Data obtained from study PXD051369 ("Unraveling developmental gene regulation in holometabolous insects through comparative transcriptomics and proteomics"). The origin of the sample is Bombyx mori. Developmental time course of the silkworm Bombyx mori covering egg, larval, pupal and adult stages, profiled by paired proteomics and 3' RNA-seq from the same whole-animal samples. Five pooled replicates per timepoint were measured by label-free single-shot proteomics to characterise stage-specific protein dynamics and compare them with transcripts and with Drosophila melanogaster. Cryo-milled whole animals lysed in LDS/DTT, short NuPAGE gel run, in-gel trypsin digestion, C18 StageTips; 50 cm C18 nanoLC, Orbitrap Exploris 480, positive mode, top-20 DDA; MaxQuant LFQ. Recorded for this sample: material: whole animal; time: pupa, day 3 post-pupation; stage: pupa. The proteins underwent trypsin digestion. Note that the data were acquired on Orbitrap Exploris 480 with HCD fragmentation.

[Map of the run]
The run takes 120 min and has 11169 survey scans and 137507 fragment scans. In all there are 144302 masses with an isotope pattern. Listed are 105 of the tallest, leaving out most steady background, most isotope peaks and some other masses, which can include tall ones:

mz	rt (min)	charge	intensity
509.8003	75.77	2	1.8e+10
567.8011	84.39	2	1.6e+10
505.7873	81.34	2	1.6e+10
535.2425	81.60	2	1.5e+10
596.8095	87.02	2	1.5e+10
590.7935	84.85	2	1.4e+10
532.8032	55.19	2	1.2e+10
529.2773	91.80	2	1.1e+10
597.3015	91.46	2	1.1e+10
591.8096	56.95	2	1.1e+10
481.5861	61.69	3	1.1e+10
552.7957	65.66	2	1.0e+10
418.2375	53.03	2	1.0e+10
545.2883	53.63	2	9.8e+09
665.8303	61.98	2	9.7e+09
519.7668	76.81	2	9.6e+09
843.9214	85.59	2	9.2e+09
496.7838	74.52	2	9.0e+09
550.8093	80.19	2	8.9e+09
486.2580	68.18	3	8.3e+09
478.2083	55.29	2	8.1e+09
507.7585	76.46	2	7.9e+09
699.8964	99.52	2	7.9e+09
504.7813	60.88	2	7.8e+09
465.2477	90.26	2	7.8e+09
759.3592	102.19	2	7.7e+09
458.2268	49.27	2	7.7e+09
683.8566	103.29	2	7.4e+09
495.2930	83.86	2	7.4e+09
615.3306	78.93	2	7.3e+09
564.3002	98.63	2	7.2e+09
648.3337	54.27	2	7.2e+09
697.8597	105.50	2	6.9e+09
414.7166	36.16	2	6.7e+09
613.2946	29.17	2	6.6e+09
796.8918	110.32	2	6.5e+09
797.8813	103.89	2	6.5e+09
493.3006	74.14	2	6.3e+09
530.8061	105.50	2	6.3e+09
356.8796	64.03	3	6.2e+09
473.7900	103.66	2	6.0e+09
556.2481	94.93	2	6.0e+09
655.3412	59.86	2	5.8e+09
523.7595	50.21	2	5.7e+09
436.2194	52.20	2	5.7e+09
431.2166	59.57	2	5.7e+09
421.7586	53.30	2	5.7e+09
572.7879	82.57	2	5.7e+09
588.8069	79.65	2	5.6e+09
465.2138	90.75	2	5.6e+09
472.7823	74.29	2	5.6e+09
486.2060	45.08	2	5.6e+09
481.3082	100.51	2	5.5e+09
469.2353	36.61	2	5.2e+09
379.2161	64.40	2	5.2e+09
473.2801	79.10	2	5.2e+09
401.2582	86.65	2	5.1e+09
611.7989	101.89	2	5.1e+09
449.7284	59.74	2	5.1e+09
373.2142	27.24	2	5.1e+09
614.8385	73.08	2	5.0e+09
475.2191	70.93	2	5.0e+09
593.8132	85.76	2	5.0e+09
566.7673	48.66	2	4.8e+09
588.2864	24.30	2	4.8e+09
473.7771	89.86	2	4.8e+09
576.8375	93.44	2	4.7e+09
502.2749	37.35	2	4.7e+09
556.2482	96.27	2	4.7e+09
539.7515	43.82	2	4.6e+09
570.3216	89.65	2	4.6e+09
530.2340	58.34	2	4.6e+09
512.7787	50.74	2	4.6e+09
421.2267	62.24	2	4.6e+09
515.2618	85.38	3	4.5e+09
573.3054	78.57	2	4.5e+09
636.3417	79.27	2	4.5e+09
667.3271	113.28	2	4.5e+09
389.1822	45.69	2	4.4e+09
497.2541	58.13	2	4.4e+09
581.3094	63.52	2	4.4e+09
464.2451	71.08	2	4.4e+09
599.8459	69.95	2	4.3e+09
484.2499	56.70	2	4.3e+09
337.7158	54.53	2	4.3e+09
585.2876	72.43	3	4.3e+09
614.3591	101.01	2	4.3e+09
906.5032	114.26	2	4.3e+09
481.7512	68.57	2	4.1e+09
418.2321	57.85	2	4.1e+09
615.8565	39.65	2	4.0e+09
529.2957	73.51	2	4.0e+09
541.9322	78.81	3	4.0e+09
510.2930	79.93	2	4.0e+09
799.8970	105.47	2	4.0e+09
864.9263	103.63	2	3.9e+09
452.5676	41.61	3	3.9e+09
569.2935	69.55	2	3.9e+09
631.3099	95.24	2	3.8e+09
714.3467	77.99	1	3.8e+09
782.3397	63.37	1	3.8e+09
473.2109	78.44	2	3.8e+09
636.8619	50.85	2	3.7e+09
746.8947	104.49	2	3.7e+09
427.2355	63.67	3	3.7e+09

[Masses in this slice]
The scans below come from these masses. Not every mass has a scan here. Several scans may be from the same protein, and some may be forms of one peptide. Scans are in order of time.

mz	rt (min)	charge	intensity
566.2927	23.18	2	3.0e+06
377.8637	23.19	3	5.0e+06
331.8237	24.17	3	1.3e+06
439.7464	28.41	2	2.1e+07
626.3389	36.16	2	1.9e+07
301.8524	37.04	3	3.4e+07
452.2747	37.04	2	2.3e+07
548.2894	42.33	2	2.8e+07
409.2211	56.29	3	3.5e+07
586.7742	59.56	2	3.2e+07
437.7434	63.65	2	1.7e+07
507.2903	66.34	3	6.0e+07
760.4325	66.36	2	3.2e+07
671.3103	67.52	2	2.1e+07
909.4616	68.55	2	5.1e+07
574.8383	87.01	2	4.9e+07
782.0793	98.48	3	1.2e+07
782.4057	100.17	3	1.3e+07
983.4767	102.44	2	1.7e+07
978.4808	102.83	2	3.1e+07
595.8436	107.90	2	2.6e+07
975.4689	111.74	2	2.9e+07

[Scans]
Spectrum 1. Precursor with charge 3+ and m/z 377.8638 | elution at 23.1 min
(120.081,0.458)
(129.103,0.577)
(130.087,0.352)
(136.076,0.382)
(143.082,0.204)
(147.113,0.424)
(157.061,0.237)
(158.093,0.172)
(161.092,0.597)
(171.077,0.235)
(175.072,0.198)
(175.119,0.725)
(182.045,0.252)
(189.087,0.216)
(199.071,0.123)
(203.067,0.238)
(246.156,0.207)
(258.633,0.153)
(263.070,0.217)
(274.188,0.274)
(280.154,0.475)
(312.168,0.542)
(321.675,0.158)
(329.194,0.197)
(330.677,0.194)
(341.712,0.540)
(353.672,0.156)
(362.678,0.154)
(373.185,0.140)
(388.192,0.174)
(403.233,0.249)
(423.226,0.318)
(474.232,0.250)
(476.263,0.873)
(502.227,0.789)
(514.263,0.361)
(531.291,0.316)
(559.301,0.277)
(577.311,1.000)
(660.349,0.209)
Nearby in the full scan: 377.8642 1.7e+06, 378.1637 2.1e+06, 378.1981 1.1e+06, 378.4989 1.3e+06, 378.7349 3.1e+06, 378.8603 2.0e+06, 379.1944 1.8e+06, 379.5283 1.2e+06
Leading candidate: TRDEVQEVR
Confidence: very strong, 99%
Assigned peaks:
(120.081,0.458) "?"
(129.103,0.577) "?"
(130.087,0.352) "?"
(136.076,0.382) "?"
(143.082,0.204) "?"
(147.113,0.424) "?"
(157.061,0.237) "?"
(158.093,0.172) "y(1)-NH3"
(161.092,0.597) "?"
(171.077,0.235) "?"
(175.072,0.198) "?"
(175.119,0.725) "y(1)"
(182.045,0.252) "?"
(189.087,0.216) "?"
(199.071,0.123) "?"
(203.067,0.238) "?"
(246.156,0.207) "?"
(258.633,0.153) "?"
(263.070,0.217) "?"
(274.188,0.274) "y(2)"
(280.154,0.475) "?"
(312.168,0.542) "?"
(321.675,0.158) "?"
(329.194,0.197) "?"
(330.677,0.194) "?"
(341.712,0.540) "?"
(353.672,0.156) "?"
(362.678,0.154) "?"
(373.185,0.140) "b(3)"
(388.192,0.174) "?"
(403.233,0.249) "y(3)"
(423.226,0.318) "?"
(474.232,0.250) "a(4)"
(476.263,0.873) "?"
(502.227,0.789) "b(4)"
(514.263,0.361) "y(4)-NH3"
(531.291,0.316) "y(4)"
(559.301,0.277) "?"
(577.311,1.000) "?"
(660.349,0.209) "?"

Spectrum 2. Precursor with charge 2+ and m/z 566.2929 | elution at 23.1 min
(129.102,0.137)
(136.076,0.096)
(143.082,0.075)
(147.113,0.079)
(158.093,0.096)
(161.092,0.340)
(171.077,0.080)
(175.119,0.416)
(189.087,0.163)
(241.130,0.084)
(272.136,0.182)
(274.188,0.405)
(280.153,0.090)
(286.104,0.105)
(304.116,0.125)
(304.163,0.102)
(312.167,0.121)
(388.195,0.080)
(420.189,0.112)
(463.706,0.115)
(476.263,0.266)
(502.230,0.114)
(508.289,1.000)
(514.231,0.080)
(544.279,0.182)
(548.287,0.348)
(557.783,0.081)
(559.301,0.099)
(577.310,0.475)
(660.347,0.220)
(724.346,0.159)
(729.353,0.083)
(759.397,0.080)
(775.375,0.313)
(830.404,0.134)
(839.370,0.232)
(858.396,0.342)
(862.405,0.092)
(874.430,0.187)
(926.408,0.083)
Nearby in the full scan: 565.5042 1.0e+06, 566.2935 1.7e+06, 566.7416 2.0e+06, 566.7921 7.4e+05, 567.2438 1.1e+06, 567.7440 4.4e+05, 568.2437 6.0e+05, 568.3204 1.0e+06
Same neutral mass as scan 1, at another charge and at about the same time. Shared peaks include that scan's b(4), y(1) and y(2).
Leading candidate: TRDEVQEVR
Confidence: very strong, 99%
Assigned peaks:
(129.102,0.137) "?"
(136.076,0.096) "?"
(143.082,0.075) "?"
(147.113,0.079) "?"
(158.093,0.096) "y(1)-NH3"
(161.092,0.340) "?"
(171.077,0.080) "?"
(175.119,0.416) "y(1)"
(189.087,0.163) "?"
(241.130,0.084) "b(2)-NH3"
(272.136,0.182) "?"
(274.188,0.405) "y(2)"
(280.153,0.090) "?"
(286.104,0.105) "?"
(304.116,0.125) "?"
(304.163,0.102) "?"
(312.167,0.121) "?"
(388.195,0.080) "?"
(420.189,0.112) "?"
(463.706,0.115) "?"
(476.263,0.266) "?"
(502.230,0.114) "b(4)"
(508.289,1.000) "?"
(514.231,0.080) "?"
(544.279,0.182) "?"
(548.287,0.348) "?"
(557.783,0.081) "precursor-NH3++"
(559.301,0.099) "?"
(577.310,0.475) "?"
(660.347,0.220) "?"
(724.346,0.159) "?"
(729.353,0.083) "b(6)"
(759.397,0.080) "y(6)"
(775.375,0.313) "?"
(830.404,0.134) "a(7)"
(839.370,0.232) "?"
(858.396,0.342) "b(7)"
(862.405,0.092) "?"
(874.430,0.187) "y(7)"
(926.408,0.083) "?"

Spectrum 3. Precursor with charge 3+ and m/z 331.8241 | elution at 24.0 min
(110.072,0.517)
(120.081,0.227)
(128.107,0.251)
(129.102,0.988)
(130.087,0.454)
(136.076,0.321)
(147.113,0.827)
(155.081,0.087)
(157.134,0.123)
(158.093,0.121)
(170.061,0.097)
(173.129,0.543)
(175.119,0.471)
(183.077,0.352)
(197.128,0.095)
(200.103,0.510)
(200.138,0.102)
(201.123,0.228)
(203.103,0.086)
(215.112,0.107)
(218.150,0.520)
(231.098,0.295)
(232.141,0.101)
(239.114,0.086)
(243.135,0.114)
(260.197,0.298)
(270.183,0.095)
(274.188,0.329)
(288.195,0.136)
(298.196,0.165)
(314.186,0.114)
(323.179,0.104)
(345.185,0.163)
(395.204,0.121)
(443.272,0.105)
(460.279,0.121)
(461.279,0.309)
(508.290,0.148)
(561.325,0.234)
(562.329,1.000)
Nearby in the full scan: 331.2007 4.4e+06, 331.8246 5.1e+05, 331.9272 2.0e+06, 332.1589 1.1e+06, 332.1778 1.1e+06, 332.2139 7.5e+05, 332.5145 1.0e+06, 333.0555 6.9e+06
Leading candidate: GGSM(ox)HLYGR
Confidence: very strong, 99%
Assigned peaks:
(110.072,0.517) "Imm-H"
(120.081,0.227) "?"
(128.107,0.251) "?"
(129.102,0.988) "?"
(130.087,0.454) "?"
(136.076,0.321) "Imm-Y"
(147.113,0.827) "?"
(155.081,0.087) "?"
(157.134,0.123) "?"
(158.093,0.121) "y(1)-NH3"
(170.061,0.097) "?"
(173.129,0.543) "?"
(175.119,0.471) "y(1)"
(183.077,0.352) "?"
(197.128,0.095) "?"
(200.103,0.510) "?"
(200.138,0.102) "?"
(201.123,0.228) "?"
(203.103,0.086) "?"
(215.112,0.107) "y(2)-NH3"
(218.150,0.520) "?"
(231.098,0.295) "?"
(232.141,0.101) "y(2)"
(239.114,0.086) "?"
(243.135,0.114) "?"
(260.197,0.298) "?"
(270.183,0.095) "?"
(274.188,0.329) "?"
(288.195,0.136) "?"
(298.196,0.165) "?"
(314.186,0.114) "?"
(323.179,0.104) "y(5)++"
(345.185,0.163) "?"
(395.204,0.121) "y(3)"
(443.272,0.105) "?"
(460.279,0.121) "?"
(461.279,0.309) "?"
(508.290,0.148) "y(4)"
(561.325,0.234) "?"
(562.329,1.000) "?"

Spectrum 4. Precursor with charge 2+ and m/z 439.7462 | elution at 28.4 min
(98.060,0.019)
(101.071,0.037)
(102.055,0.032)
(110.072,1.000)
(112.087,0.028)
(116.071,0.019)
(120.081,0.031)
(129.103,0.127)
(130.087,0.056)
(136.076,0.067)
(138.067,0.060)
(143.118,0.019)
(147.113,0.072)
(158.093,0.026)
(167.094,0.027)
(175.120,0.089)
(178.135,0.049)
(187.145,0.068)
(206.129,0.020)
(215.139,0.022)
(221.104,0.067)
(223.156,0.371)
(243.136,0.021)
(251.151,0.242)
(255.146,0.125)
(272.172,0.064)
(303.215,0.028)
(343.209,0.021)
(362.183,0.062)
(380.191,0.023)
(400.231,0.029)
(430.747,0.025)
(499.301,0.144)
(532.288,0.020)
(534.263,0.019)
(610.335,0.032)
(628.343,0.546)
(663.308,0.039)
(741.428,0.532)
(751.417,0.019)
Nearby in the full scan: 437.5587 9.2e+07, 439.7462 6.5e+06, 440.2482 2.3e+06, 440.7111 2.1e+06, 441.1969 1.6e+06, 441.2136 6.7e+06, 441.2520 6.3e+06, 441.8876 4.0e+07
Leading candidate: HLEVQPR
Confidence: very strong, 99%
Assigned peaks:
(98.060,0.019) "?"
(101.071,0.037) "Imm-Q"
(102.055,0.032) "Imm-E"
(110.072,1.000) "Imm-H"
(112.087,0.028) "Imm-R-NH3"
(116.071,0.019) "?"
(120.081,0.031) "?"
(129.103,0.127) "?"
(130.087,0.056) "?"
(136.076,0.067) "?"
(138.067,0.060) "?"
(143.118,0.019) "?"
(147.113,0.072) "?"
(158.093,0.026) "y(1)-NH3"
(167.094,0.027) "?"
(175.120,0.089) "y(1)"
(178.135,0.049) "?"
(187.145,0.068) "?"
(206.129,0.020) "?"
(215.139,0.022) "internal LE-CO"
(221.104,0.067) "?"
(223.156,0.371) "a(2)"
(243.136,0.021) "internal LE"
(251.151,0.242) "b(2)"
(255.146,0.125) "y(2)-NH3"
(272.172,0.064) "y(2)"
(303.215,0.028) "?"
(343.209,0.021) "?"
(362.183,0.062) "b(3)-H2O"
(380.191,0.023) "b(3)"
(400.231,0.029) "y(3)"
(430.747,0.025) "precursor-H2O++"
(499.301,0.144) "y(4)"
(532.288,0.020) "?"
(534.263,0.019) "?"
(610.335,0.032) "y(5)-H2O"
(628.343,0.546) "y(5)"
(663.308,0.039) "?"
(741.428,0.532) "y(6)"
(751.417,0.019) "?"

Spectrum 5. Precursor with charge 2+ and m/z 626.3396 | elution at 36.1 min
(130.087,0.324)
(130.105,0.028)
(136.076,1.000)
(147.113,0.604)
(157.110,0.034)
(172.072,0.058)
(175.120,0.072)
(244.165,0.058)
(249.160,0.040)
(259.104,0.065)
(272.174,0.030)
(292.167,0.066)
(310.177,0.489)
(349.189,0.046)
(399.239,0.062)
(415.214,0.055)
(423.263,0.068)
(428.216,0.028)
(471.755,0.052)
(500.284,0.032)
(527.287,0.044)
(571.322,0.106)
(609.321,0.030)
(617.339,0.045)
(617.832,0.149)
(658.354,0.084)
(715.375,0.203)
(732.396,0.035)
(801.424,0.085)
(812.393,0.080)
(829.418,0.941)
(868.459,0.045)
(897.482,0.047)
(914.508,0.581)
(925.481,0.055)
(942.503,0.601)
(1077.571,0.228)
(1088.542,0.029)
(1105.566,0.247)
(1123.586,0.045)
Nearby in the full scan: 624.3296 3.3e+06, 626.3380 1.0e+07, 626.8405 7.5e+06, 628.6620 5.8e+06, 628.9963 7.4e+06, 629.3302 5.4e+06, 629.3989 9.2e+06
Leading candidate: RIETASGNLYK
Confidence: very strong, 99%
Assigned peaks:
(130.087,0.324) "y(1)-NH3"
(130.105,0.028) "?"
(136.076,1.000) "Imm-Y"
(147.113,0.604) "y(1)"
(157.110,0.034) "?"
(172.072,0.058) "internal GN"
(175.120,0.072) "?"
(244.165,0.058) "?"
(249.160,0.040) "?"
(259.104,0.065) "internal SGN"
(272.174,0.030) "?"
(292.167,0.066) "y(2)-H2O"
(310.177,0.489) "y(2)"
(349.189,0.046) "b(7)-H2O++"
(399.239,0.062) "b(3)"
(415.214,0.055) "b(8)++"
(423.263,0.068) "y(3)"
(428.216,0.028) "?"
(471.755,0.052) "b(9)++"
(500.284,0.032) "b(4)"
(527.287,0.044) "?"
(571.322,0.106) "b(5)"
(609.321,0.030) "?"
(617.339,0.045) "precursor-H2O++"
(617.832,0.149) "precursor-NH3++"
(658.354,0.084) "b(6)"
(715.375,0.203) "b(7)"
(732.396,0.035) "?"
(801.424,0.085) "a(8)"
(812.393,0.080) "b(8)-NH3"
(829.418,0.941) "b(8)"
(868.459,0.045) "?"
(897.482,0.047) "?"
(914.508,0.581) "a(9)"
(925.481,0.055) "b(9)-NH3"
(942.503,0.601) "b(9)"
(1077.571,0.228) "a(10)"
(1088.542,0.029) "b(10)-NH3"
(1105.566,0.247) "b(10)"
(1123.586,0.045) "?"

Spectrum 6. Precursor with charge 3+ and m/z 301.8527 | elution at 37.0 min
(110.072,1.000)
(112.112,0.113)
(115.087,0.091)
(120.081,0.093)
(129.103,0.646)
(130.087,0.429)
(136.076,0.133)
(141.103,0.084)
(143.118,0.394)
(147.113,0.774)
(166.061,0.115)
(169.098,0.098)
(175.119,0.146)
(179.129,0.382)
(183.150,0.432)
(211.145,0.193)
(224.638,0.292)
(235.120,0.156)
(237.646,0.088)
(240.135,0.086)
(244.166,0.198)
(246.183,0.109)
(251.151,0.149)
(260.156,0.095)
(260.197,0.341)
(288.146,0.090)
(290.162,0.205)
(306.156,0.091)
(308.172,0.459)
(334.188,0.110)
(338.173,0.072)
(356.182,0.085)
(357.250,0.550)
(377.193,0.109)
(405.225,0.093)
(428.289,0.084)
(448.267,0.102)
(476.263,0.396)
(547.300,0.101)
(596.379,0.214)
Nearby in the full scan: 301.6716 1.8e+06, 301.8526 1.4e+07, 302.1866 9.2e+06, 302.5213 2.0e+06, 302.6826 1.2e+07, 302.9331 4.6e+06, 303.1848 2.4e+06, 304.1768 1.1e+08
Leading candidate: GIHPAAPLK
Confidence: very strong, 99%
Assigned peaks:
(110.072,1.000) "Imm-H"
(112.112,0.113) "?"
(115.087,0.091) "?"
(120.081,0.093) "?"
(129.103,0.646) "y(1)-H2O"
(130.087,0.429) "y(1)-NH3"
(136.076,0.133) "?"
(141.103,0.084) "internal PA-CO"
(143.118,0.394) "a(2)"
(147.113,0.774) "y(1)"
(166.061,0.115) "?"
(169.098,0.098) "internal PA"
(175.119,0.146) "?"
(179.129,0.382) "y(3)++"
(183.150,0.432) "internal PL-CO"
(211.145,0.193) "internal PL"
(224.638,0.292) "?"
(235.120,0.156) "internal HP"
(237.646,0.088) "?"
(240.135,0.086) "internal PAA"
(244.166,0.198) "?"
(246.183,0.109) "?"
(251.151,0.149) "internal IH"
(260.156,0.095) "?"
(260.197,0.341) "y(2)"
(288.146,0.090) "?"
(290.162,0.205) "b(3)-H2O"
(306.156,0.091) "internal HPA"
(308.172,0.459) "b(3)"
(334.188,0.110) "?"
(338.173,0.072) "?"
(356.182,0.085) "?"
(357.250,0.550) "y(3)"
(377.193,0.109) "internal HPAA"
(405.225,0.093) "b(4)"
(428.289,0.084) "y(4)"
(448.267,0.102) "a(5)"
(476.263,0.396) "b(5)"
(547.300,0.101) "b(6)"
(596.379,0.214) "y(6)"

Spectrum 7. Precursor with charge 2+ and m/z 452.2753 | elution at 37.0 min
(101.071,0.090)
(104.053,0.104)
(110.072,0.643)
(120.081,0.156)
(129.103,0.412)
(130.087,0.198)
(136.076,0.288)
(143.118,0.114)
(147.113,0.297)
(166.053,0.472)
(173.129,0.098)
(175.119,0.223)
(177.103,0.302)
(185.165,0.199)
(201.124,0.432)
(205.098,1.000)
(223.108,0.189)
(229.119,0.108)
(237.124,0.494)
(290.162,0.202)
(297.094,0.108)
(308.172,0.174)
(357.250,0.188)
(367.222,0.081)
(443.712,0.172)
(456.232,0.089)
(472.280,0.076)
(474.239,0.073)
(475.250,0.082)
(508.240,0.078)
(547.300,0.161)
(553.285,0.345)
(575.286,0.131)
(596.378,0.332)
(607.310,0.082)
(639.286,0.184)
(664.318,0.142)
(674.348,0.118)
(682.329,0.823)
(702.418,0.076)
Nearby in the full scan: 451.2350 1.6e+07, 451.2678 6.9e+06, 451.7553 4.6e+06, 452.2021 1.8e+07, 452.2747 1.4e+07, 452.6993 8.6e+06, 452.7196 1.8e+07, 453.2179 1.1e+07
Same neutral mass as scan 6, in a different charge state and at about the same time. The peaks in common include scan 6's b(3), b(6), y(1), y(3) and y(6).
Leading candidate: GIHPAAPLK
Confidence: very strong, 99%
Assigned peaks:
(101.071,0.090) "?"
(104.053,0.104) "?"
(110.072,0.643) "Imm-H"
(120.081,0.156) "?"
(129.103,0.412) "y(1)-H2O"
(130.087,0.198) "y(1)-NH3"
(136.076,0.288) "?"
(143.118,0.114) "a(2)"
(147.113,0.297) "y(1)"
(166.053,0.472) "?"
(173.129,0.098) "?"
(175.119,0.223) "?"
(177.103,0.302) "?"
(185.165,0.199) "?"
(201.124,0.432) "?"
(205.098,1.000) "?"
(223.108,0.189) "?"
(229.119,0.108) "?"
(237.124,0.494) "?"
(290.162,0.202) "b(3)-H2O"
(297.094,0.108) "?"
(308.172,0.174) "b(3)"
(357.250,0.188) "y(3)"
(367.222,0.081) "y(7)++"
(443.712,0.172) "?"
(456.232,0.089) "?"
(472.280,0.076) "?"
(474.239,0.073) "?"
(475.250,0.082) "?"
(508.240,0.078) "?"
(547.300,0.161) "b(6)"
(553.285,0.345) "?"
(575.286,0.131) "?"
(596.378,0.332) "y(6)"
(607.310,0.082) "?"
(639.286,0.184) "?"
(664.318,0.142) "?"
(674.348,0.118) "?"
(682.329,0.823) "?"
(702.418,0.076) "?"

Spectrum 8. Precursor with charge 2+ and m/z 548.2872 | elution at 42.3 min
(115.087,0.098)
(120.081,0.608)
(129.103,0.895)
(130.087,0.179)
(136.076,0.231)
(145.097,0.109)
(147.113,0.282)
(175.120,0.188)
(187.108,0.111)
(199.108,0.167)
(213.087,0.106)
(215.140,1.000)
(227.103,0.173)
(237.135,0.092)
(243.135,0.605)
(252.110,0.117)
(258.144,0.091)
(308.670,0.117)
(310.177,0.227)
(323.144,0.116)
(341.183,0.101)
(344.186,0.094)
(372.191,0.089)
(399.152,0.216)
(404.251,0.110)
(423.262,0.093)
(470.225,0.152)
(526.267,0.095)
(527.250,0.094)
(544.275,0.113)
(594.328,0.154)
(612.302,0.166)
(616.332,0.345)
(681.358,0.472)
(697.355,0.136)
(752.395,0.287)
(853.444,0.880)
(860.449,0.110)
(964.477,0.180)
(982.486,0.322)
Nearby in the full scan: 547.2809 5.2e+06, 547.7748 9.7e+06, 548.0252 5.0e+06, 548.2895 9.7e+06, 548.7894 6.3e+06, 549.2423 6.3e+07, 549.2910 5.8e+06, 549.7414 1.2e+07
Against scan 5, this peptide measures about 156.10 Da lighter. Recurring here: that scan's y(1), y(2) and y(3). Shifted by that mass: that scan's b(3) to 243.135 (b(2) here), b(4) to 344.186 (b(3) here).
Leading candidate: IETASGNLYK
Confidence: very strong, 99%
Assigned peaks:
(115.087,0.098) "?"
(120.081,0.608) "?"
(129.103,0.895) "y(1)-H2O"
(130.087,0.179) "y(1)-NH3"
(136.076,0.231) "Imm-Y"
(145.097,0.109) "?"
(147.113,0.282) "y(1)"
(175.120,0.188) "?"
(187.108,0.111) "?"
(199.108,0.167) "?"
(213.087,0.106) "?"
(215.140,1.000) "a(2)"
(227.103,0.173) "?"
(237.135,0.092) "?"
(243.135,0.605) "b(2)"
(252.110,0.117) "?"
(258.144,0.091) "?"
(308.670,0.117) "?"
(310.177,0.227) "y(2)"
(323.144,0.116) "?"
(341.183,0.101) "y(6)++"
(344.186,0.094) "b(3)"
(372.191,0.089) "internal SGNL"
(399.152,0.216) "?"
(404.251,0.110) "?"
(423.262,0.093) "y(3)"
(470.225,0.152) "?"
(526.267,0.095) "?"
(527.250,0.094) "?"
(544.275,0.113) "?"
(594.328,0.154) "y(5)"
(612.302,0.166) "?"
(616.332,0.345) "?"
(681.358,0.472) "y(6)"
(697.355,0.136) "?"
(752.395,0.287) "y(7)"
(853.444,0.880) "y(8)"
(860.449,0.110) "?"
(964.477,0.180) "y(9)-H2O"
(982.486,0.322) "y(9)"
Looks chimeric with: KPEDNLKPEGDFTTPDKEK (4+), giving y(3) 404.251, b(4) 470.225, y(5) 616.332, b(6) 697.355

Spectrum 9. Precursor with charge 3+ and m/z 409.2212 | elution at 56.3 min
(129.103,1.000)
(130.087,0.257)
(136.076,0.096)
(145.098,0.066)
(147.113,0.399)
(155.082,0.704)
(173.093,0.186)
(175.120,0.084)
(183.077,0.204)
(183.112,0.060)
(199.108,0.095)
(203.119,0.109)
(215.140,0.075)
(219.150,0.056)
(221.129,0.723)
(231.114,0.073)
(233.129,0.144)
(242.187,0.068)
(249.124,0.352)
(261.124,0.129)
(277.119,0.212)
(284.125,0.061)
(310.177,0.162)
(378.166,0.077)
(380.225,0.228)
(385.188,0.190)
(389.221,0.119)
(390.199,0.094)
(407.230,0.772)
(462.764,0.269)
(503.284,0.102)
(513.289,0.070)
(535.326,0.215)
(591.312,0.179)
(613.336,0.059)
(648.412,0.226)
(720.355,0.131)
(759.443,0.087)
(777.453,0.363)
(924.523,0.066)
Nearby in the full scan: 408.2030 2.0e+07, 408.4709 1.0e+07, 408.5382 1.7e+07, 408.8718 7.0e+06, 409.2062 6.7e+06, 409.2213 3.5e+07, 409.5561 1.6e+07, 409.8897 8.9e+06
Leading candidate: EATFEIKPYK
Confidence: very strong, 99%
Assigned peaks:
(129.103,1.000) "y(1)-H2O"
(130.087,0.257) "y(1)-NH3"
(136.076,0.096) "Imm-Y"
(145.098,0.066) "?"
(147.113,0.399) "y(1)"
(155.082,0.704) "?"
(173.093,0.186) "a(2)"
(175.120,0.084) "?"
(183.077,0.204) "b(2)-H2O"
(183.112,0.060) "?"
(199.108,0.095) "?"
(203.119,0.109) "?"
(215.140,0.075) "?"
(219.150,0.056) "?"
(221.129,0.723) "internal TF-CO"
(231.114,0.073) "internal TF-H2O"
(233.129,0.144) "internal PY-CO"
(242.187,0.068) "internal IK"
(249.124,0.352) "internal TF"
(261.124,0.129) "internal PY"
(277.119,0.212) "internal FE"
(284.125,0.061) "b(3)-H2O"
(310.177,0.162) "y(2)"
(378.166,0.077) "internal TFE"
(380.225,0.228) "y(6)-H2O++"
(385.188,0.190) "?"
(389.221,0.119) "y(3)-H2O"
(390.199,0.094) "y(3)-NH3"
(407.230,0.772) "y(3)"
(462.764,0.269) "y(7)++"
(503.284,0.102) "?"
(513.289,0.070) "y(8)++"
(535.326,0.215) "y(4)"
(591.312,0.179) "?"
(613.336,0.059) "?"
(648.412,0.226) "y(5)"
(720.355,0.131) "?"
(759.443,0.087) "y(6)-H2O"
(777.453,0.363) "y(6)"
(924.523,0.066) "y(7)"

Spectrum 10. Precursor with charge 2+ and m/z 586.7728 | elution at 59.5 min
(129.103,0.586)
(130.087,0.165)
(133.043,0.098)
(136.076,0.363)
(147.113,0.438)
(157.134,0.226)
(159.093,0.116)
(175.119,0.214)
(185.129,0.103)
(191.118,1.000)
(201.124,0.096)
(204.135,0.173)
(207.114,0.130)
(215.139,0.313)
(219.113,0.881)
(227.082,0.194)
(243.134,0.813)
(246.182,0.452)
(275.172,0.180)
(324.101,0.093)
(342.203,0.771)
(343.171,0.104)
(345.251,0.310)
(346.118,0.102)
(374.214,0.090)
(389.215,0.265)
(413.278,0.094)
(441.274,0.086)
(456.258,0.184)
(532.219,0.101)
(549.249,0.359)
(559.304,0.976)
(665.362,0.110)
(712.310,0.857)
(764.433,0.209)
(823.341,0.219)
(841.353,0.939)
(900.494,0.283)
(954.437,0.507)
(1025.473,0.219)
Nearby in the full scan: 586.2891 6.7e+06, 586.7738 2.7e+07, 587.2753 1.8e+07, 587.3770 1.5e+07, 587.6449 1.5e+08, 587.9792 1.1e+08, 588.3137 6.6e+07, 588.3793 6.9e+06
Leading candidate: FAIEYC(cam)NAGK
Confidence: very strong, 99%
Assigned peaks:
(129.103,0.586) "y(1)-H2O"
(130.087,0.165) "y(1)-NH3"
(133.043,0.098) "Imm-C(cam)"
(136.076,0.363) "Imm-Y"
(147.113,0.438) "y(1)"
(157.134,0.226) "internal AI-CO"
(159.093,0.116) "?"
(175.119,0.214) "?"
(185.129,0.103) "internal AI"
(191.118,1.000) "a(2)"
(201.124,0.096) "?"
(204.135,0.173) "y(2)"
(207.114,0.130) "?"
(215.139,0.313) "internal IE-CO"
(219.113,0.881) "b(2)"
(227.082,0.194) "?"
(243.134,0.813) "internal IE"
(246.182,0.452) "?"
(275.172,0.180) "y(3)"
(324.101,0.093) "internal YC(cam)"
(342.203,0.771) "?"
(343.171,0.104) "?"
(345.251,0.310) "?"
(346.118,0.102) "internal C(cam)NA"
(374.214,0.090) "?"
(389.215,0.265) "y(4)"
(413.278,0.094) "?"
(441.274,0.086) "?"
(456.258,0.184) "?"
(532.219,0.101) "y(5)-NH3"
(549.249,0.359) "y(5)"
(559.304,0.976) "?"
(665.362,0.110) "?"
(712.310,0.857) "y(6)"
(764.433,0.209) "?"
(823.341,0.219) "y(7)-H2O"
(841.353,0.939) "y(7)"
(900.494,0.283) "?"
(954.437,0.507) "y(8)"
(1025.473,0.219) "y(9)"

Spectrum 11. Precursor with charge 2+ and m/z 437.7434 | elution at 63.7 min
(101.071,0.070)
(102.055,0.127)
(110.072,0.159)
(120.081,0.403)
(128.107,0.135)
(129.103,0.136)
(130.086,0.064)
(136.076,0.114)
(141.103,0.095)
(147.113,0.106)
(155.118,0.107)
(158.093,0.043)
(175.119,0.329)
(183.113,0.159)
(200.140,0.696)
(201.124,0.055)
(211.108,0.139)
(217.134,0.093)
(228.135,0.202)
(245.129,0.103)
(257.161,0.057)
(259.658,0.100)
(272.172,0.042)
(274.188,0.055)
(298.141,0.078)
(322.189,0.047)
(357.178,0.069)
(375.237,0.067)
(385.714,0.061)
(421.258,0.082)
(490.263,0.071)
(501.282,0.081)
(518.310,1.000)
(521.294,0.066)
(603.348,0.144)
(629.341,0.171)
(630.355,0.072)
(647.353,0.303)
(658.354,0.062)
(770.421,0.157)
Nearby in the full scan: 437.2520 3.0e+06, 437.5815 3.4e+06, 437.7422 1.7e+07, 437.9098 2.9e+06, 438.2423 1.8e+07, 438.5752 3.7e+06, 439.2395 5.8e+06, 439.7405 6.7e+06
Leading candidate: NLEPFVR
Confidence: very strong, 99%
Assigned peaks:
(101.071,0.070) "?"
(102.055,0.127) "Imm-E"
(110.072,0.159) "?"
(120.081,0.403) "Imm-F"
(128.107,0.135) "?"
(129.103,0.136) "?"
(130.086,0.064) "?"
(136.076,0.114) "?"
(141.103,0.095) "?"
(147.113,0.106) "?"
(155.118,0.107) "?"
(158.093,0.043) "y(1)-NH3"
(175.119,0.329) "y(1)"
(183.113,0.159) "?"
(200.140,0.696) "a(2)"
(201.124,0.055) "?"
(211.108,0.139) "b(2)-NH3"
(217.134,0.093) "internal PF-CO"
(228.135,0.202) "b(2)"
(245.129,0.103) "internal PF"
(257.161,0.057) "y(2)-NH3"
(259.658,0.100) "y(4)++"
(272.172,0.042) "?"
(274.188,0.055) "y(2)"
(298.141,0.078) "?"
(322.189,0.047) "?"
(357.178,0.069) "b(3)"
(375.237,0.067) "?"
(385.714,0.061) "?"
(421.258,0.082) "y(3)"
(490.263,0.071) "?"
(501.282,0.081) "y(4)-NH3"
(518.310,1.000) "y(4)"
(521.294,0.066) "?"
(603.348,0.144) "?"
(629.341,0.171) "y(5)-H2O"
(630.355,0.072) "?"
(647.353,0.303) "y(5)"
(658.354,0.062) "?"
(770.421,0.157) "?"

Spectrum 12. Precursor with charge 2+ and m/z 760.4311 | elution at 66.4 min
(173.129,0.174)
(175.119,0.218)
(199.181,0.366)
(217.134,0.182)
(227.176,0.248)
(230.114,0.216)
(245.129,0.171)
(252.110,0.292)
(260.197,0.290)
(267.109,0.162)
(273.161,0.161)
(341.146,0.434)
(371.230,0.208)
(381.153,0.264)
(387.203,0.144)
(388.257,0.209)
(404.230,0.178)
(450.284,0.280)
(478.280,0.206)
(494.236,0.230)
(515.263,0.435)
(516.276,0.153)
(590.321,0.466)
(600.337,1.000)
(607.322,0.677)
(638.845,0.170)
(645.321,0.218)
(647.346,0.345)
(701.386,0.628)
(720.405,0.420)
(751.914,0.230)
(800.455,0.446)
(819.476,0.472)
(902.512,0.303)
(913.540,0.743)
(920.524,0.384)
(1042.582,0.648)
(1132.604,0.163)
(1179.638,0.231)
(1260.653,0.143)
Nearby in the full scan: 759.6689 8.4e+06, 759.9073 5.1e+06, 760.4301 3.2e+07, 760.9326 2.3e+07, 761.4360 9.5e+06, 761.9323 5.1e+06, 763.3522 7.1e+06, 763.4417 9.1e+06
Leading candidate: ILNHELVTPDQLK
Confidence: very strong, 99%
Assigned peaks:
(173.129,0.174) "?"
(175.119,0.218) "?"
(199.181,0.366) "a(2)"
(217.134,0.182) "?"
(227.176,0.248) "b(2)"
(230.114,0.216) "?"
(245.129,0.171) "?"
(252.110,0.292) "internal NH"
(260.197,0.290) "y(2)"
(267.109,0.162) "internal HE"
(273.161,0.161) "?"
(341.146,0.434) "internal PDQ"
(371.230,0.208) "y(3)-NH3"
(381.153,0.264) "internal NHE"
(387.203,0.144) "?"
(388.257,0.209) "y(3)"
(404.230,0.178) "?"
(450.284,0.280) "a(4)"
(478.280,0.206) "b(4)"
(494.236,0.230) "internal LNHE"
(515.263,0.435) "?"
(516.276,0.153) "?"
(590.321,0.466) "y(10)++"
(600.337,1.000) "y(5)"
(607.322,0.677) "b(5)"
(638.845,0.170) "?"
(645.321,0.218) "?"
(647.346,0.345) "y(11)++"
(701.386,0.628) "y(6)"
(720.405,0.420) "b(6)"
(751.914,0.230) "precursor-NH3++"
(800.455,0.446) "y(7)"
(819.476,0.472) "b(7)"
(902.512,0.303) "b(8)-H2O"
(913.540,0.743) "y(8)"
(920.524,0.384) "b(8)"
(1042.582,0.648) "y(9)"
(1132.604,0.163) "b(10)"
(1179.638,0.231) "y(10)"
(1260.653,0.143) "b(11)"

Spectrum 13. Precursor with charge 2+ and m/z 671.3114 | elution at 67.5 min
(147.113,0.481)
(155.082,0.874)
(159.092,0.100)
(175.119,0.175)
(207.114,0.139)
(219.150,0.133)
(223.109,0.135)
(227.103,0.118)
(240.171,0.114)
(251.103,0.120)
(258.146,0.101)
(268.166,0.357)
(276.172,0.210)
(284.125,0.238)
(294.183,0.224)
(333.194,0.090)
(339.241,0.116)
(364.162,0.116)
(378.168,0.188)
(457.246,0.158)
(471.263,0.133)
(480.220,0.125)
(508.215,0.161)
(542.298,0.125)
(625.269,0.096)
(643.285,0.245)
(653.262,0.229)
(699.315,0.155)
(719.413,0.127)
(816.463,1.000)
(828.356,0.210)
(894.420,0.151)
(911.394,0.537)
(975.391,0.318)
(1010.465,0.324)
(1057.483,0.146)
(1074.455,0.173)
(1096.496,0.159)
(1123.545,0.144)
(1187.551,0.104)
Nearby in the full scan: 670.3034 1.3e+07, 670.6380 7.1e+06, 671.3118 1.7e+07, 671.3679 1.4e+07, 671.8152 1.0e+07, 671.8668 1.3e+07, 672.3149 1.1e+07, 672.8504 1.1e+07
Leading candidate: GPLVM(ox)EMETYR
Confidence: very strong, 99%
Assigned peaks:
(147.113,0.481) "?"
(155.082,0.874) "b(2)"
(159.092,0.100) "?"
(175.119,0.175) "y(1)"
(207.114,0.139) "?"
(219.150,0.133) "?"
(223.109,0.135) "?"
(227.103,0.118) "?"
(240.171,0.114) "a(3)"
(251.103,0.120) "?"
(258.146,0.101) "?"
(268.166,0.357) "b(3)"
(276.172,0.210) "?"
(284.125,0.238) "?"
(294.183,0.224) "?"
(333.194,0.090) "?"
(339.241,0.116) "?"
(364.162,0.116) "?"
(378.168,0.188) "?"
(457.246,0.158) "internal PLVM(ox)"
(471.263,0.133) "?"
(480.220,0.125) "?"
(508.215,0.161) "?"
(542.298,0.125) "?"
(625.269,0.096) "?"
(643.285,0.245) "?"
(653.262,0.229) "?"
(699.315,0.155) "y(5)"
(719.413,0.127) "?"
(816.463,1.000) "?"
(828.356,0.210) "y(6)"
(894.420,0.151) "?"
(911.394,0.537) "y(7)-CH4SO"
(975.391,0.318) "y(7)"
(1010.465,0.324) "y(8)-CH4SO"
(1057.483,0.146) "?"
(1074.455,0.173) "y(8)"
(1096.496,0.159) "?"
(1123.545,0.144) "y(9)-CH4SO"
(1187.551,0.104) "y(9)"

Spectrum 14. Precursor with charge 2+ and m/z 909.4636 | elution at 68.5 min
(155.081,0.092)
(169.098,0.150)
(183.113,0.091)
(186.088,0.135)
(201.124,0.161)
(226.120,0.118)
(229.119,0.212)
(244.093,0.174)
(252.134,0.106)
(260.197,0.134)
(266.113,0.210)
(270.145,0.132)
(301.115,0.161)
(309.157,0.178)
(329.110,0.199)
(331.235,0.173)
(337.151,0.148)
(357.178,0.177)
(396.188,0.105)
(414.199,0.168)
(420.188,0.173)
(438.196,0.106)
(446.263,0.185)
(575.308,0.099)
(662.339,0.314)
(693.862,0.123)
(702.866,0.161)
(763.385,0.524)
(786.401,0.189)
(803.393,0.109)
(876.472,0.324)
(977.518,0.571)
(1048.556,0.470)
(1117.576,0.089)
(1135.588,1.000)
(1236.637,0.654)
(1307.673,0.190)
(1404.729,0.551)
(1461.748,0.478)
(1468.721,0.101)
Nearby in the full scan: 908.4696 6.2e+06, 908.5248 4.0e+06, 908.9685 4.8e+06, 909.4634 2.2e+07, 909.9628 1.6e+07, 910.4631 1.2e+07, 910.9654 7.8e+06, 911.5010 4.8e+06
Leading candidate: LDQGPATSATLTSEDALK
Confidence: very strong, 99%
Assigned peaks:
(155.081,0.092) "internal GP"
(169.098,0.150) "internal PA"
(183.113,0.091) "?"
(186.088,0.135) "internal QG"
(201.124,0.161) "a(2)"
(226.120,0.118) "internal GPA"
(229.119,0.212) "b(2)"
(244.093,0.174) "internal DQ"
(252.134,0.106) "internal PAT-H2O"
(260.197,0.134) "y(2)"
(266.113,0.210) "?"
(270.145,0.132) "internal PAT"
(301.115,0.161) "internal DQG"
(309.157,0.178) "?"
(329.110,0.199) "?"
(331.235,0.173) "y(3)"
(337.151,0.148) "?"
(357.178,0.177) "b(3)"
(396.188,0.105) "b(4)-H2O"
(414.199,0.168) "b(4)"
(420.188,0.173) "?"
(438.196,0.106) "?"
(446.263,0.185) "y(4)"
(575.308,0.099) "y(5)"
(662.339,0.314) "y(6)"
(693.862,0.123) "y(14)-H2O++"
(702.866,0.161) "y(14)++"
(763.385,0.524) "y(7)"
(786.401,0.189) "y(16)-H2O++"
(803.393,0.109) "?"
(876.472,0.324) "y(8)"
(977.518,0.571) "y(9)"
(1048.556,0.470) "y(10)"
(1117.576,0.089) "y(11)-H2O"
(1135.588,1.000) "y(11)"
(1236.637,0.654) "y(12)"
(1307.673,0.190) "y(13)"
(1404.729,0.551) "y(14)"
(1461.748,0.478) "y(15)"
(1468.721,0.101) "?"

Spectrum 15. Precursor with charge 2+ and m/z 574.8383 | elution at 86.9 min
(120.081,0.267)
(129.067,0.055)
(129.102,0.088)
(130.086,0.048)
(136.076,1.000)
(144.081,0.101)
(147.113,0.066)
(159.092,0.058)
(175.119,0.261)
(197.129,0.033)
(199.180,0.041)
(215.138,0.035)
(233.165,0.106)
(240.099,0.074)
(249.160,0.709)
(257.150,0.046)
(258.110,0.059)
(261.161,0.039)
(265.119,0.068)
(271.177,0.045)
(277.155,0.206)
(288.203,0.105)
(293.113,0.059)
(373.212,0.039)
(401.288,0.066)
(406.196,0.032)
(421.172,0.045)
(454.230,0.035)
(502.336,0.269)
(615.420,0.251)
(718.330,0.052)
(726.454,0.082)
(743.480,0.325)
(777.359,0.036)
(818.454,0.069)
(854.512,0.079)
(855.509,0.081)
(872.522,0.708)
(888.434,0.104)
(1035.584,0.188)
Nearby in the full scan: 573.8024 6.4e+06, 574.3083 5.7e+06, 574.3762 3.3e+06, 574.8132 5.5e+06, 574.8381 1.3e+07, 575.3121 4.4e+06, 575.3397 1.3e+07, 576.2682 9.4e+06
Leading candidate: LYEQLTILR
Confidence: very strong, 99%
Assigned peaks:
(120.081,0.267) "?"
(129.067,0.055) "?"
(129.102,0.088) "?"
(130.086,0.048) "?"
(136.076,1.000) "Imm-Y"
(144.081,0.101) "?"
(147.113,0.066) "?"
(159.092,0.058) "?"
(175.119,0.261) "y(1)"
(197.129,0.033) "internal LT-H2O"
(199.180,0.041) "?"
(215.138,0.035) "internal LT"
(233.165,0.106) "?"
(240.099,0.074) "internal EQ-H2O"
(249.160,0.709) "a(2)"
(257.150,0.046) "?"
(258.110,0.059) "internal EQ"
(261.161,0.039) "?"
(265.119,0.068) "internal YE-CO"
(271.177,0.045) "y(2)-NH3"
(277.155,0.206) "b(2)"
(288.203,0.105) "y(2)"
(293.113,0.059) "internal YE"
(373.212,0.039) "?"
(401.288,0.066) "y(3)"
(406.196,0.032) "b(3)"
(421.172,0.045) "internal YEQ"
(454.230,0.035) "?"
(502.336,0.269) "y(4)"
(615.420,0.251) "y(5)"
(718.330,0.052) "?"
(726.454,0.082) "y(6)-NH3"
(743.480,0.325) "y(6)"
(777.359,0.036) "?"
(818.454,0.069) "?"
(854.512,0.079) "y(7)-H2O"
(855.509,0.081) "y(7)-H2O isotope"
(872.522,0.708) "y(7)"
(888.434,0.104) "?"
(1035.584,0.188) "y(8)"

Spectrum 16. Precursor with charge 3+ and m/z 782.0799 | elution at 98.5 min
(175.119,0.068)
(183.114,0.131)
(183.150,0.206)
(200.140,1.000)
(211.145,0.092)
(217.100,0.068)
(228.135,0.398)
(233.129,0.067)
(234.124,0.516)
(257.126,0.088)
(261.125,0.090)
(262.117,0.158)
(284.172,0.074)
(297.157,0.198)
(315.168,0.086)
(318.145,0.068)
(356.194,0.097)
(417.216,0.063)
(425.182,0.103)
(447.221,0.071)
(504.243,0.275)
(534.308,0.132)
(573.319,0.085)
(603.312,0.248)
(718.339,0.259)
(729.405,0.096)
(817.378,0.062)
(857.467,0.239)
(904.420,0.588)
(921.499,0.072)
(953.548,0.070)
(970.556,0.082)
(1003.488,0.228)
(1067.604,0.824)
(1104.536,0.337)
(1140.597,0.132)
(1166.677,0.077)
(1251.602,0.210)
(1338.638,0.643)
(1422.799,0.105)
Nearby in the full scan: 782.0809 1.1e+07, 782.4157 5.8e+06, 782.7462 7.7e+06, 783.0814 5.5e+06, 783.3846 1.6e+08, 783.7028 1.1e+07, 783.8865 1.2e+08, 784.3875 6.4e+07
Leading candidate: NFYGGNGIVGAQVPLGAGVAFAHK
Confidence: strong, 90%
Assigned peaks:
(175.119,0.068) "?"
(183.114,0.131) "?"
(183.150,0.206) "?"
(200.140,1.000) "?"
(211.145,0.092) "?"
(217.100,0.068) "?"
(228.135,0.398) "internal VGA"
(233.129,0.067) "?"
(234.124,0.516) "a(2)"
(257.126,0.088) "internal GAQ"
(261.125,0.090) "?"
(262.117,0.158) "b(2)"
(284.172,0.074) "y(2)"
(297.157,0.198) "?"
(315.168,0.086) "?"
(318.145,0.068) "?"
(356.194,0.097) "internal VGAQ"
(417.216,0.063) "?"
(425.182,0.103) "b(3)"
(447.221,0.071) "?"
(504.243,0.275) "?"
(534.308,0.132) "y(11)++"
(573.319,0.085) "y(5)"
(603.312,0.248) "?"
(718.339,0.259) "?"
(729.405,0.096) "y(7)"
(817.378,0.062) "?"
(857.467,0.239) "y(9)"
(904.420,0.588) "b(9)-H2O"
(921.499,0.072) "?"
(953.548,0.070) "?"
(970.556,0.082) "y(10)"
(1003.488,0.228) "?"
(1067.604,0.824) "y(11)"
(1104.536,0.337) "?"
(1140.597,0.132) "?"
(1166.677,0.077) "y(12)"
(1251.602,0.210) "?"
(1338.638,0.643) "?"
(1422.799,0.105) "y(15)"

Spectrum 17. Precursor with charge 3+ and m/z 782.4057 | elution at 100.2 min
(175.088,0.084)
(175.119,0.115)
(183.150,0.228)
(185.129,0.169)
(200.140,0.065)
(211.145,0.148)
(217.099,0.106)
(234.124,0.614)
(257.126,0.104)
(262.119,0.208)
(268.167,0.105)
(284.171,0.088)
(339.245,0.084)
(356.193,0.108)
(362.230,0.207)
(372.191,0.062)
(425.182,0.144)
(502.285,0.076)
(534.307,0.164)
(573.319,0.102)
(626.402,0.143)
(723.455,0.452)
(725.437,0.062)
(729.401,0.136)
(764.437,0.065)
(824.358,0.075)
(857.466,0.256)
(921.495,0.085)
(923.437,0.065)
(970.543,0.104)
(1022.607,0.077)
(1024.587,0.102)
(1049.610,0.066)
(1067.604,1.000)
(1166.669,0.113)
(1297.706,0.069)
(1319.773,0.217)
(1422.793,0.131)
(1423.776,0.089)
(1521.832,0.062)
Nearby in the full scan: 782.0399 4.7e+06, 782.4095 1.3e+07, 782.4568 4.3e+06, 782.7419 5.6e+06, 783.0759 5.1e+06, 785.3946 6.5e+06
Compared with scan 16, the neutral mass is about 0.98 Da heavier. Shared peaks include scan 16's y(5), y(7), y(9), y(10), y(11), y(11)++, y(12) and y(15).
Leading candidate: NFYGGN(deam)GIVGAQVPLGAGVAFAHK
Confidence: strong, 90%
Assigned peaks:
(175.088,0.084) "?"
(175.119,0.115) "?"
(183.150,0.228) "internal PL-CO"
(185.129,0.169) "?"
(200.140,0.065) "?"
(211.145,0.148) "internal PL"
(217.099,0.106) "?"
(234.124,0.614) "a(2)"
(257.126,0.104) "internal GAQ"
(262.119,0.208) "b(2)"
(268.167,0.105) "internal PLG"
(284.171,0.088) "y(2)"
(339.245,0.084) "?"
(356.193,0.108) "internal VGAQ"
(362.230,0.207) "?"
(372.191,0.062) "?"
(425.182,0.144) "b(3)"
(502.285,0.076) "y(4)"
(534.307,0.164) "y(11)++"
(573.319,0.102) "y(5)"
(626.402,0.143) "?"
(723.455,0.452) "?"
(725.437,0.062) "?"
(729.401,0.136) "y(7)"
(764.437,0.065) "?"
(824.358,0.075) "b(8)"
(857.466,0.256) "y(9)"
(921.495,0.085) "?"
(923.437,0.065) "b(9)"
(970.543,0.104) "y(10)"
(1022.607,0.077) "?"
(1024.587,0.102) "?"
(1049.610,0.066) "?"
(1067.604,1.000) "y(11)"
(1166.669,0.113) "y(12)"
(1297.706,0.069) "?"
(1319.773,0.217) "?"
(1422.793,0.131) "y(15)"
(1423.776,0.089) "?"
(1521.832,0.062) "y(16)"

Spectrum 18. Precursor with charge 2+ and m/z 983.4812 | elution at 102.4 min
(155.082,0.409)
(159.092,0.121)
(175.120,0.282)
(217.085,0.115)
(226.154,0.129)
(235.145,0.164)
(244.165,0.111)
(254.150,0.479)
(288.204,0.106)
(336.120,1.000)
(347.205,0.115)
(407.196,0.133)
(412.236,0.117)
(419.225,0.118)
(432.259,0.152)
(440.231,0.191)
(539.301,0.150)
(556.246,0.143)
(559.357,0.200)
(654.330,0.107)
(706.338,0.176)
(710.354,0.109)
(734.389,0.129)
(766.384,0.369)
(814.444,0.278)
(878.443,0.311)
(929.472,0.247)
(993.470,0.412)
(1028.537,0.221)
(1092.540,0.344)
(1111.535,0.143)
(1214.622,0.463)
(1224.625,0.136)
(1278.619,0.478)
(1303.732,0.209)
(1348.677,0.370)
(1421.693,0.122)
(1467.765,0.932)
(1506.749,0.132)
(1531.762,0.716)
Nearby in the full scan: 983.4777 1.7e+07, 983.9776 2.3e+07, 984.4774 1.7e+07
Leading candidate: GDYVPGVWVDGM(ox)DVLATR
Confidence: strong, 90%
Assigned peaks:
(155.082,0.409) "internal PG"
(159.092,0.121) "Imm-W"
(175.120,0.282) "y(1)"
(217.085,0.115) "?"
(226.154,0.129) "?"
(235.145,0.164) "?"
(244.165,0.111) "?"
(254.150,0.479) "internal VPG"
(288.204,0.106) "?"
(336.120,1.000) "b(3)"
(347.205,0.115) "y(3)"
(407.196,0.133) "?"
(412.236,0.117) "?"
(419.225,0.118) "?"
(432.259,0.152) "?"
(440.231,0.191) "internal PGVW"
(539.301,0.150) "internal PGVWV"
(556.246,0.143) "?"
(559.357,0.200) "y(5)"
(654.330,0.107) "internal PGVWVD"
(706.338,0.176) "?"
(710.354,0.109) "?"
(734.389,0.129) "y(14)-CH4SO++"
(766.384,0.369) "y(14)++"
(814.444,0.278) "y(8)-CH4SO"
(878.443,0.311) "y(8)"
(929.472,0.247) "y(9)-CH4SO"
(993.470,0.412) "y(9)"
(1028.537,0.221) "y(10)-CH4SO"
(1092.540,0.344) "y(10)"
(1111.535,0.143) "?"
(1214.622,0.463) "y(11)-CH4SO"
(1224.625,0.136) "?"
(1278.619,0.478) "y(11)"
(1303.732,0.209) "?"
(1348.677,0.370) "?"
(1421.693,0.122) "?"
(1467.765,0.932) "y(14)-CH4SO"
(1506.749,0.132) "?"
(1531.762,0.716) "y(14)"

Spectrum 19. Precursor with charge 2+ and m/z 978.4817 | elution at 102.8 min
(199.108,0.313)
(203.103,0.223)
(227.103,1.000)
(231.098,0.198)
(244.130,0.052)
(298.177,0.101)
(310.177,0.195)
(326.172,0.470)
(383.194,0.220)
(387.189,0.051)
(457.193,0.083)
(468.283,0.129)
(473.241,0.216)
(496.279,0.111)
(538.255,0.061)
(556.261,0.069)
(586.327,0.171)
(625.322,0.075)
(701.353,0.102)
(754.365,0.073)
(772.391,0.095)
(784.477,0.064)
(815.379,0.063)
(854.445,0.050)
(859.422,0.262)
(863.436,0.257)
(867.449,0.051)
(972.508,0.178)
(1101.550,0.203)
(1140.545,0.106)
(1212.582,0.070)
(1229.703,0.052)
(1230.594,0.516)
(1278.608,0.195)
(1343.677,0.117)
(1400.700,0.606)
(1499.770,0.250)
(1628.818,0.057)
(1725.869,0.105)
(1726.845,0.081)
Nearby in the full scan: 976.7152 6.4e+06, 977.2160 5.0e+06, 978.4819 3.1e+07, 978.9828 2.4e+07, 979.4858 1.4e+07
Leading candidate: TEPEVGIEELSADIYYK
Confidence: very strong, 99%
Assigned peaks:
(199.108,0.313) "internal EP-CO"
(203.103,0.223) "a(2)"
(227.103,1.000) "internal EP"
(231.098,0.198) "b(2)"
(244.130,0.052) "?"
(298.177,0.101) "?"
(310.177,0.195) "y(2)"
(326.172,0.470) "internal PEV"
(383.194,0.220) "internal PEVG"
(387.189,0.051) "internal LSAD"
(457.193,0.083) "b(4)"
(468.283,0.129) "?"
(473.241,0.216) "y(3)"
(496.279,0.111) "internal PEVGI"
(538.255,0.061) "b(5)-H2O"
(556.261,0.069) "b(5)"
(586.327,0.171) "y(4)"
(625.322,0.075) "internal PEVGIE"
(701.353,0.102) "y(5)"
(754.365,0.073) "?"
(772.391,0.095) "y(6)"
(784.477,0.064) "?"
(815.379,0.063) "?"
(854.445,0.050) "?"
(859.422,0.262) "y(7)"
(863.436,0.257) "y(15)++"
(867.449,0.051) "?"
(972.508,0.178) "y(8)"
(1101.550,0.203) "y(9)"
(1140.545,0.106) "?"
(1212.582,0.070) "y(10)-H2O"
(1229.703,0.052) "?"
(1230.594,0.516) "y(10)"
(1278.608,0.195) "?"
(1343.677,0.117) "y(11)"
(1400.700,0.606) "y(12)"
(1499.770,0.250) "y(13)"
(1628.818,0.057) "y(14)"
(1725.869,0.105) "y(15)"
(1726.845,0.081) "?"

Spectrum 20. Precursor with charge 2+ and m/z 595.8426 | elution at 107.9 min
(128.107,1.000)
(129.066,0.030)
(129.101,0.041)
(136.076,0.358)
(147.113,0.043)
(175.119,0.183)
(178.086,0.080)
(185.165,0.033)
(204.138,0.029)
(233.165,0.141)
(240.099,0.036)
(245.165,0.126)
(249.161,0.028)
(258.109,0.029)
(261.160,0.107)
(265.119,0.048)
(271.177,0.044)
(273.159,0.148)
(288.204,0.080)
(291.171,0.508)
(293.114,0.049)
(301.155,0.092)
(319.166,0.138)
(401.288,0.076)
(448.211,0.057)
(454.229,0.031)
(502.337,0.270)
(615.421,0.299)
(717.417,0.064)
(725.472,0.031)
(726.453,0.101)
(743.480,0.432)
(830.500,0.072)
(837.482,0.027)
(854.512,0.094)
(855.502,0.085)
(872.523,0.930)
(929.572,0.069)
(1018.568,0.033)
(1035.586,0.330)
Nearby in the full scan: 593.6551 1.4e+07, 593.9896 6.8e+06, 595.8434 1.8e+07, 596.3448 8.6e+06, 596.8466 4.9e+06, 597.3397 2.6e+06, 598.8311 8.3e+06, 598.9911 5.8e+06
Relative to scan 15, the neutral mass is about 42.01 Da heavier. Recurring here: scan 15's y(1), y(2), y(3), y(4), y(5), y(6), y(7) and y(8). Moved by the same mass: that scan's b(2) to 319.166, b(3) to 448.211.
Leading candidate: (ac)-LYEQLTILR
Confidence: moderate, 80%
Alternatives: anything else (very weak, 20%)
Assigned peaks:
(128.107,1.000) "a(1)"
(129.066,0.030) "?"
(129.101,0.041) "?"
(136.076,0.358) "Imm-Y"
(147.113,0.043) "?"
(175.119,0.183) "y(1)"
(178.086,0.080) "?"
(185.165,0.033) "?"
(204.138,0.029) "?"
(233.165,0.141) "?"
(240.099,0.036) "internal EQ-H2O"
(245.165,0.126) "?"
(249.161,0.028) "?"
(258.109,0.029) "internal EQ"
(261.160,0.107) "?"
(265.119,0.048) "internal YE-CO"
(271.177,0.044) "y(2)-NH3"
(273.159,0.148) "?"
(288.204,0.080) "y(2)"
(291.171,0.508) "a(2)"
(293.114,0.049) "internal YE"
(301.155,0.092) "b(2)-H2O"
(319.166,0.138) "b(2)"
(401.288,0.076) "y(3)"
(448.211,0.057) "b(3)"
(454.229,0.031) "?"
(502.337,0.270) "y(4)"
(615.421,0.299) "y(5)"
(717.417,0.064) "?"
(725.472,0.031) "y(6)-H2O"
(726.453,0.101) "y(6)-NH3"
(743.480,0.432) "y(6)"
(830.500,0.072) "?"
(837.482,0.027) "?"
(854.512,0.094) "y(7)-H2O"
(855.502,0.085) "y(7)-NH3"
(872.523,0.930) "y(7)"
(929.572,0.069) "?"
(1018.568,0.033) "y(8)-NH3"
(1035.586,0.330) "y(8)"

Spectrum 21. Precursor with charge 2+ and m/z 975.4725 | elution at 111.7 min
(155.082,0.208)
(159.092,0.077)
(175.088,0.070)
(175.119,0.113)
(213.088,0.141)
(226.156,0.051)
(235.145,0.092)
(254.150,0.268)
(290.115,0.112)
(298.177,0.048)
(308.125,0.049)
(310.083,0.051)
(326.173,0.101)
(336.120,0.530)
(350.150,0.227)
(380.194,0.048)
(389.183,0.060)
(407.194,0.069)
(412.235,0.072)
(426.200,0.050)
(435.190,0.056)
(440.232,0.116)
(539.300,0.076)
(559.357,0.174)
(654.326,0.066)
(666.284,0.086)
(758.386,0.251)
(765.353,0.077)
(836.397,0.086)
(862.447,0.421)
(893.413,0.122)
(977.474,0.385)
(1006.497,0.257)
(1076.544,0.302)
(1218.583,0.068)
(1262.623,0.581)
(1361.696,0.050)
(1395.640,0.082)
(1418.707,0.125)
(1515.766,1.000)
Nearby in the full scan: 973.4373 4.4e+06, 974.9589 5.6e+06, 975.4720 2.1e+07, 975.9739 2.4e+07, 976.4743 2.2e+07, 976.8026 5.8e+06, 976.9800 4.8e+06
Against scan 18, this peptide measures about 16.02 Da lighter. Shared peaks include that scan's b(3), y(1) and y(5). Shifted by that mass, divided by the ion's charge: scan 18's y(9) to 977.474, y(10) to 1076.544, y(11) to 1262.623, y(14) to 1515.766, y(14)++ to 758.386.
Leading candidate: GDYVPGVWVDGMDVLATR
Confidence: very strong, 99%
Assigned peaks:
(155.082,0.208) "internal PG"
(159.092,0.077) "Imm-W"
(175.088,0.070) "?"
(175.119,0.113) "y(1)"
(213.088,0.141) "?"
(226.156,0.051) "?"
(235.145,0.092) "?"
(254.150,0.268) "internal VPG"
(290.115,0.112) "?"
(298.177,0.048) "?"
(308.125,0.049) "a(3)"
(310.083,0.051) "?"
(326.173,0.101) "?"
(336.120,0.530) "b(3)"
(350.150,0.227) "?"
(380.194,0.048) "?"
(389.183,0.060) "?"
(407.194,0.069) "a(4)"
(412.235,0.072) "?"
(426.200,0.050) "?"
(435.190,0.056) "b(4)"
(440.232,0.116) "internal PGVW"
(539.300,0.076) "internal PGVWV"
(559.357,0.174) "y(5)"
(654.326,0.066) "internal PGVWVD"
(666.284,0.086) "?"
(758.386,0.251) "y(14)++"
(765.353,0.077) "?"
(836.397,0.086) "?"
(862.447,0.421) "y(8)"
(893.413,0.122) "?"
(977.474,0.385) "y(9)"
(1006.497,0.257) "?"
(1076.544,0.302) "y(10)"
(1218.583,0.068) "?"
(1262.623,0.581) "y(11)"
(1361.696,0.050) "y(12)"
(1395.640,0.082) "?"
(1418.707,0.125) "y(13)"
(1515.766,1.000) "y(14)"

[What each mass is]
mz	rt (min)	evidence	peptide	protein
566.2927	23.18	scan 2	TRDEVQEVR	l(b002)
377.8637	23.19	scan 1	TRDEVQEVR	l(b002)
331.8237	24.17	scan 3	GGSM(ox)HLYGR	l(b002)
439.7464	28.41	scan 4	HLEVQPR	l(b002)
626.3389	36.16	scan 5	RIETASGNLYK	l(b002)
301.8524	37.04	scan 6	GIHPAAPLK	l(b002)
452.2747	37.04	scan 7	GIHPAAPLK	l(b002)
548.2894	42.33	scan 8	IETASGNLYK	l(b002)
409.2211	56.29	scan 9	EATFEIKPYK	l(b002)
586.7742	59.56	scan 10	FAIEYC(cam)NAGK	l(b002)
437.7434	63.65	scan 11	NLEPFVR	l(b002)
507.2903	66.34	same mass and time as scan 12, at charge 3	ILNHELVTPDQLK	l(b002)
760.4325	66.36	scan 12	ILNHELVTPDQLK	l(b002)
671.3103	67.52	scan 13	GPLVM(ox)EMETYR	l(b002)
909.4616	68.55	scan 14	LDQGPATSATLTSEDALK	l(b002)
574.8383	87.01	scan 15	LYEQLTILR	l(b002)
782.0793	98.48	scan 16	NFYGGNGIVGAQVPLGAGVAFAHK	l(b002)
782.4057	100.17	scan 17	NFYGGN(deam)GIVGAQVPLGAGVAFAHK	l(b002)
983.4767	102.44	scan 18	GDYVPGVWVDGM(ox)DVLATR	l(b002)
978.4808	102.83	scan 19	TEPEVGIEELSADIYYK	l(b002)
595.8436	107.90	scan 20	(ac)-LYEQLTILR (uncertain)	l(b002), if the peptide is right
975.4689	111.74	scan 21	GDYVPGVWVDGMDVLATR	l(b002)

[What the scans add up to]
- Scans 1, 2, 3, 4, 5, 6, 7, 8, 9, 10, 11, 12, 13, 14, 15, 16, 17, 18, 19 and 21: 16 peptides of Pyruvate dehydrogenase E1 component subunit alpha (l(b002), A5JTL8). These scans cover residues 36-45, 49-86, 153-185, 249-266, 271-291, 306-314, 327-339 and 358-397 of its 399 residues. Scan 20 may belong here too.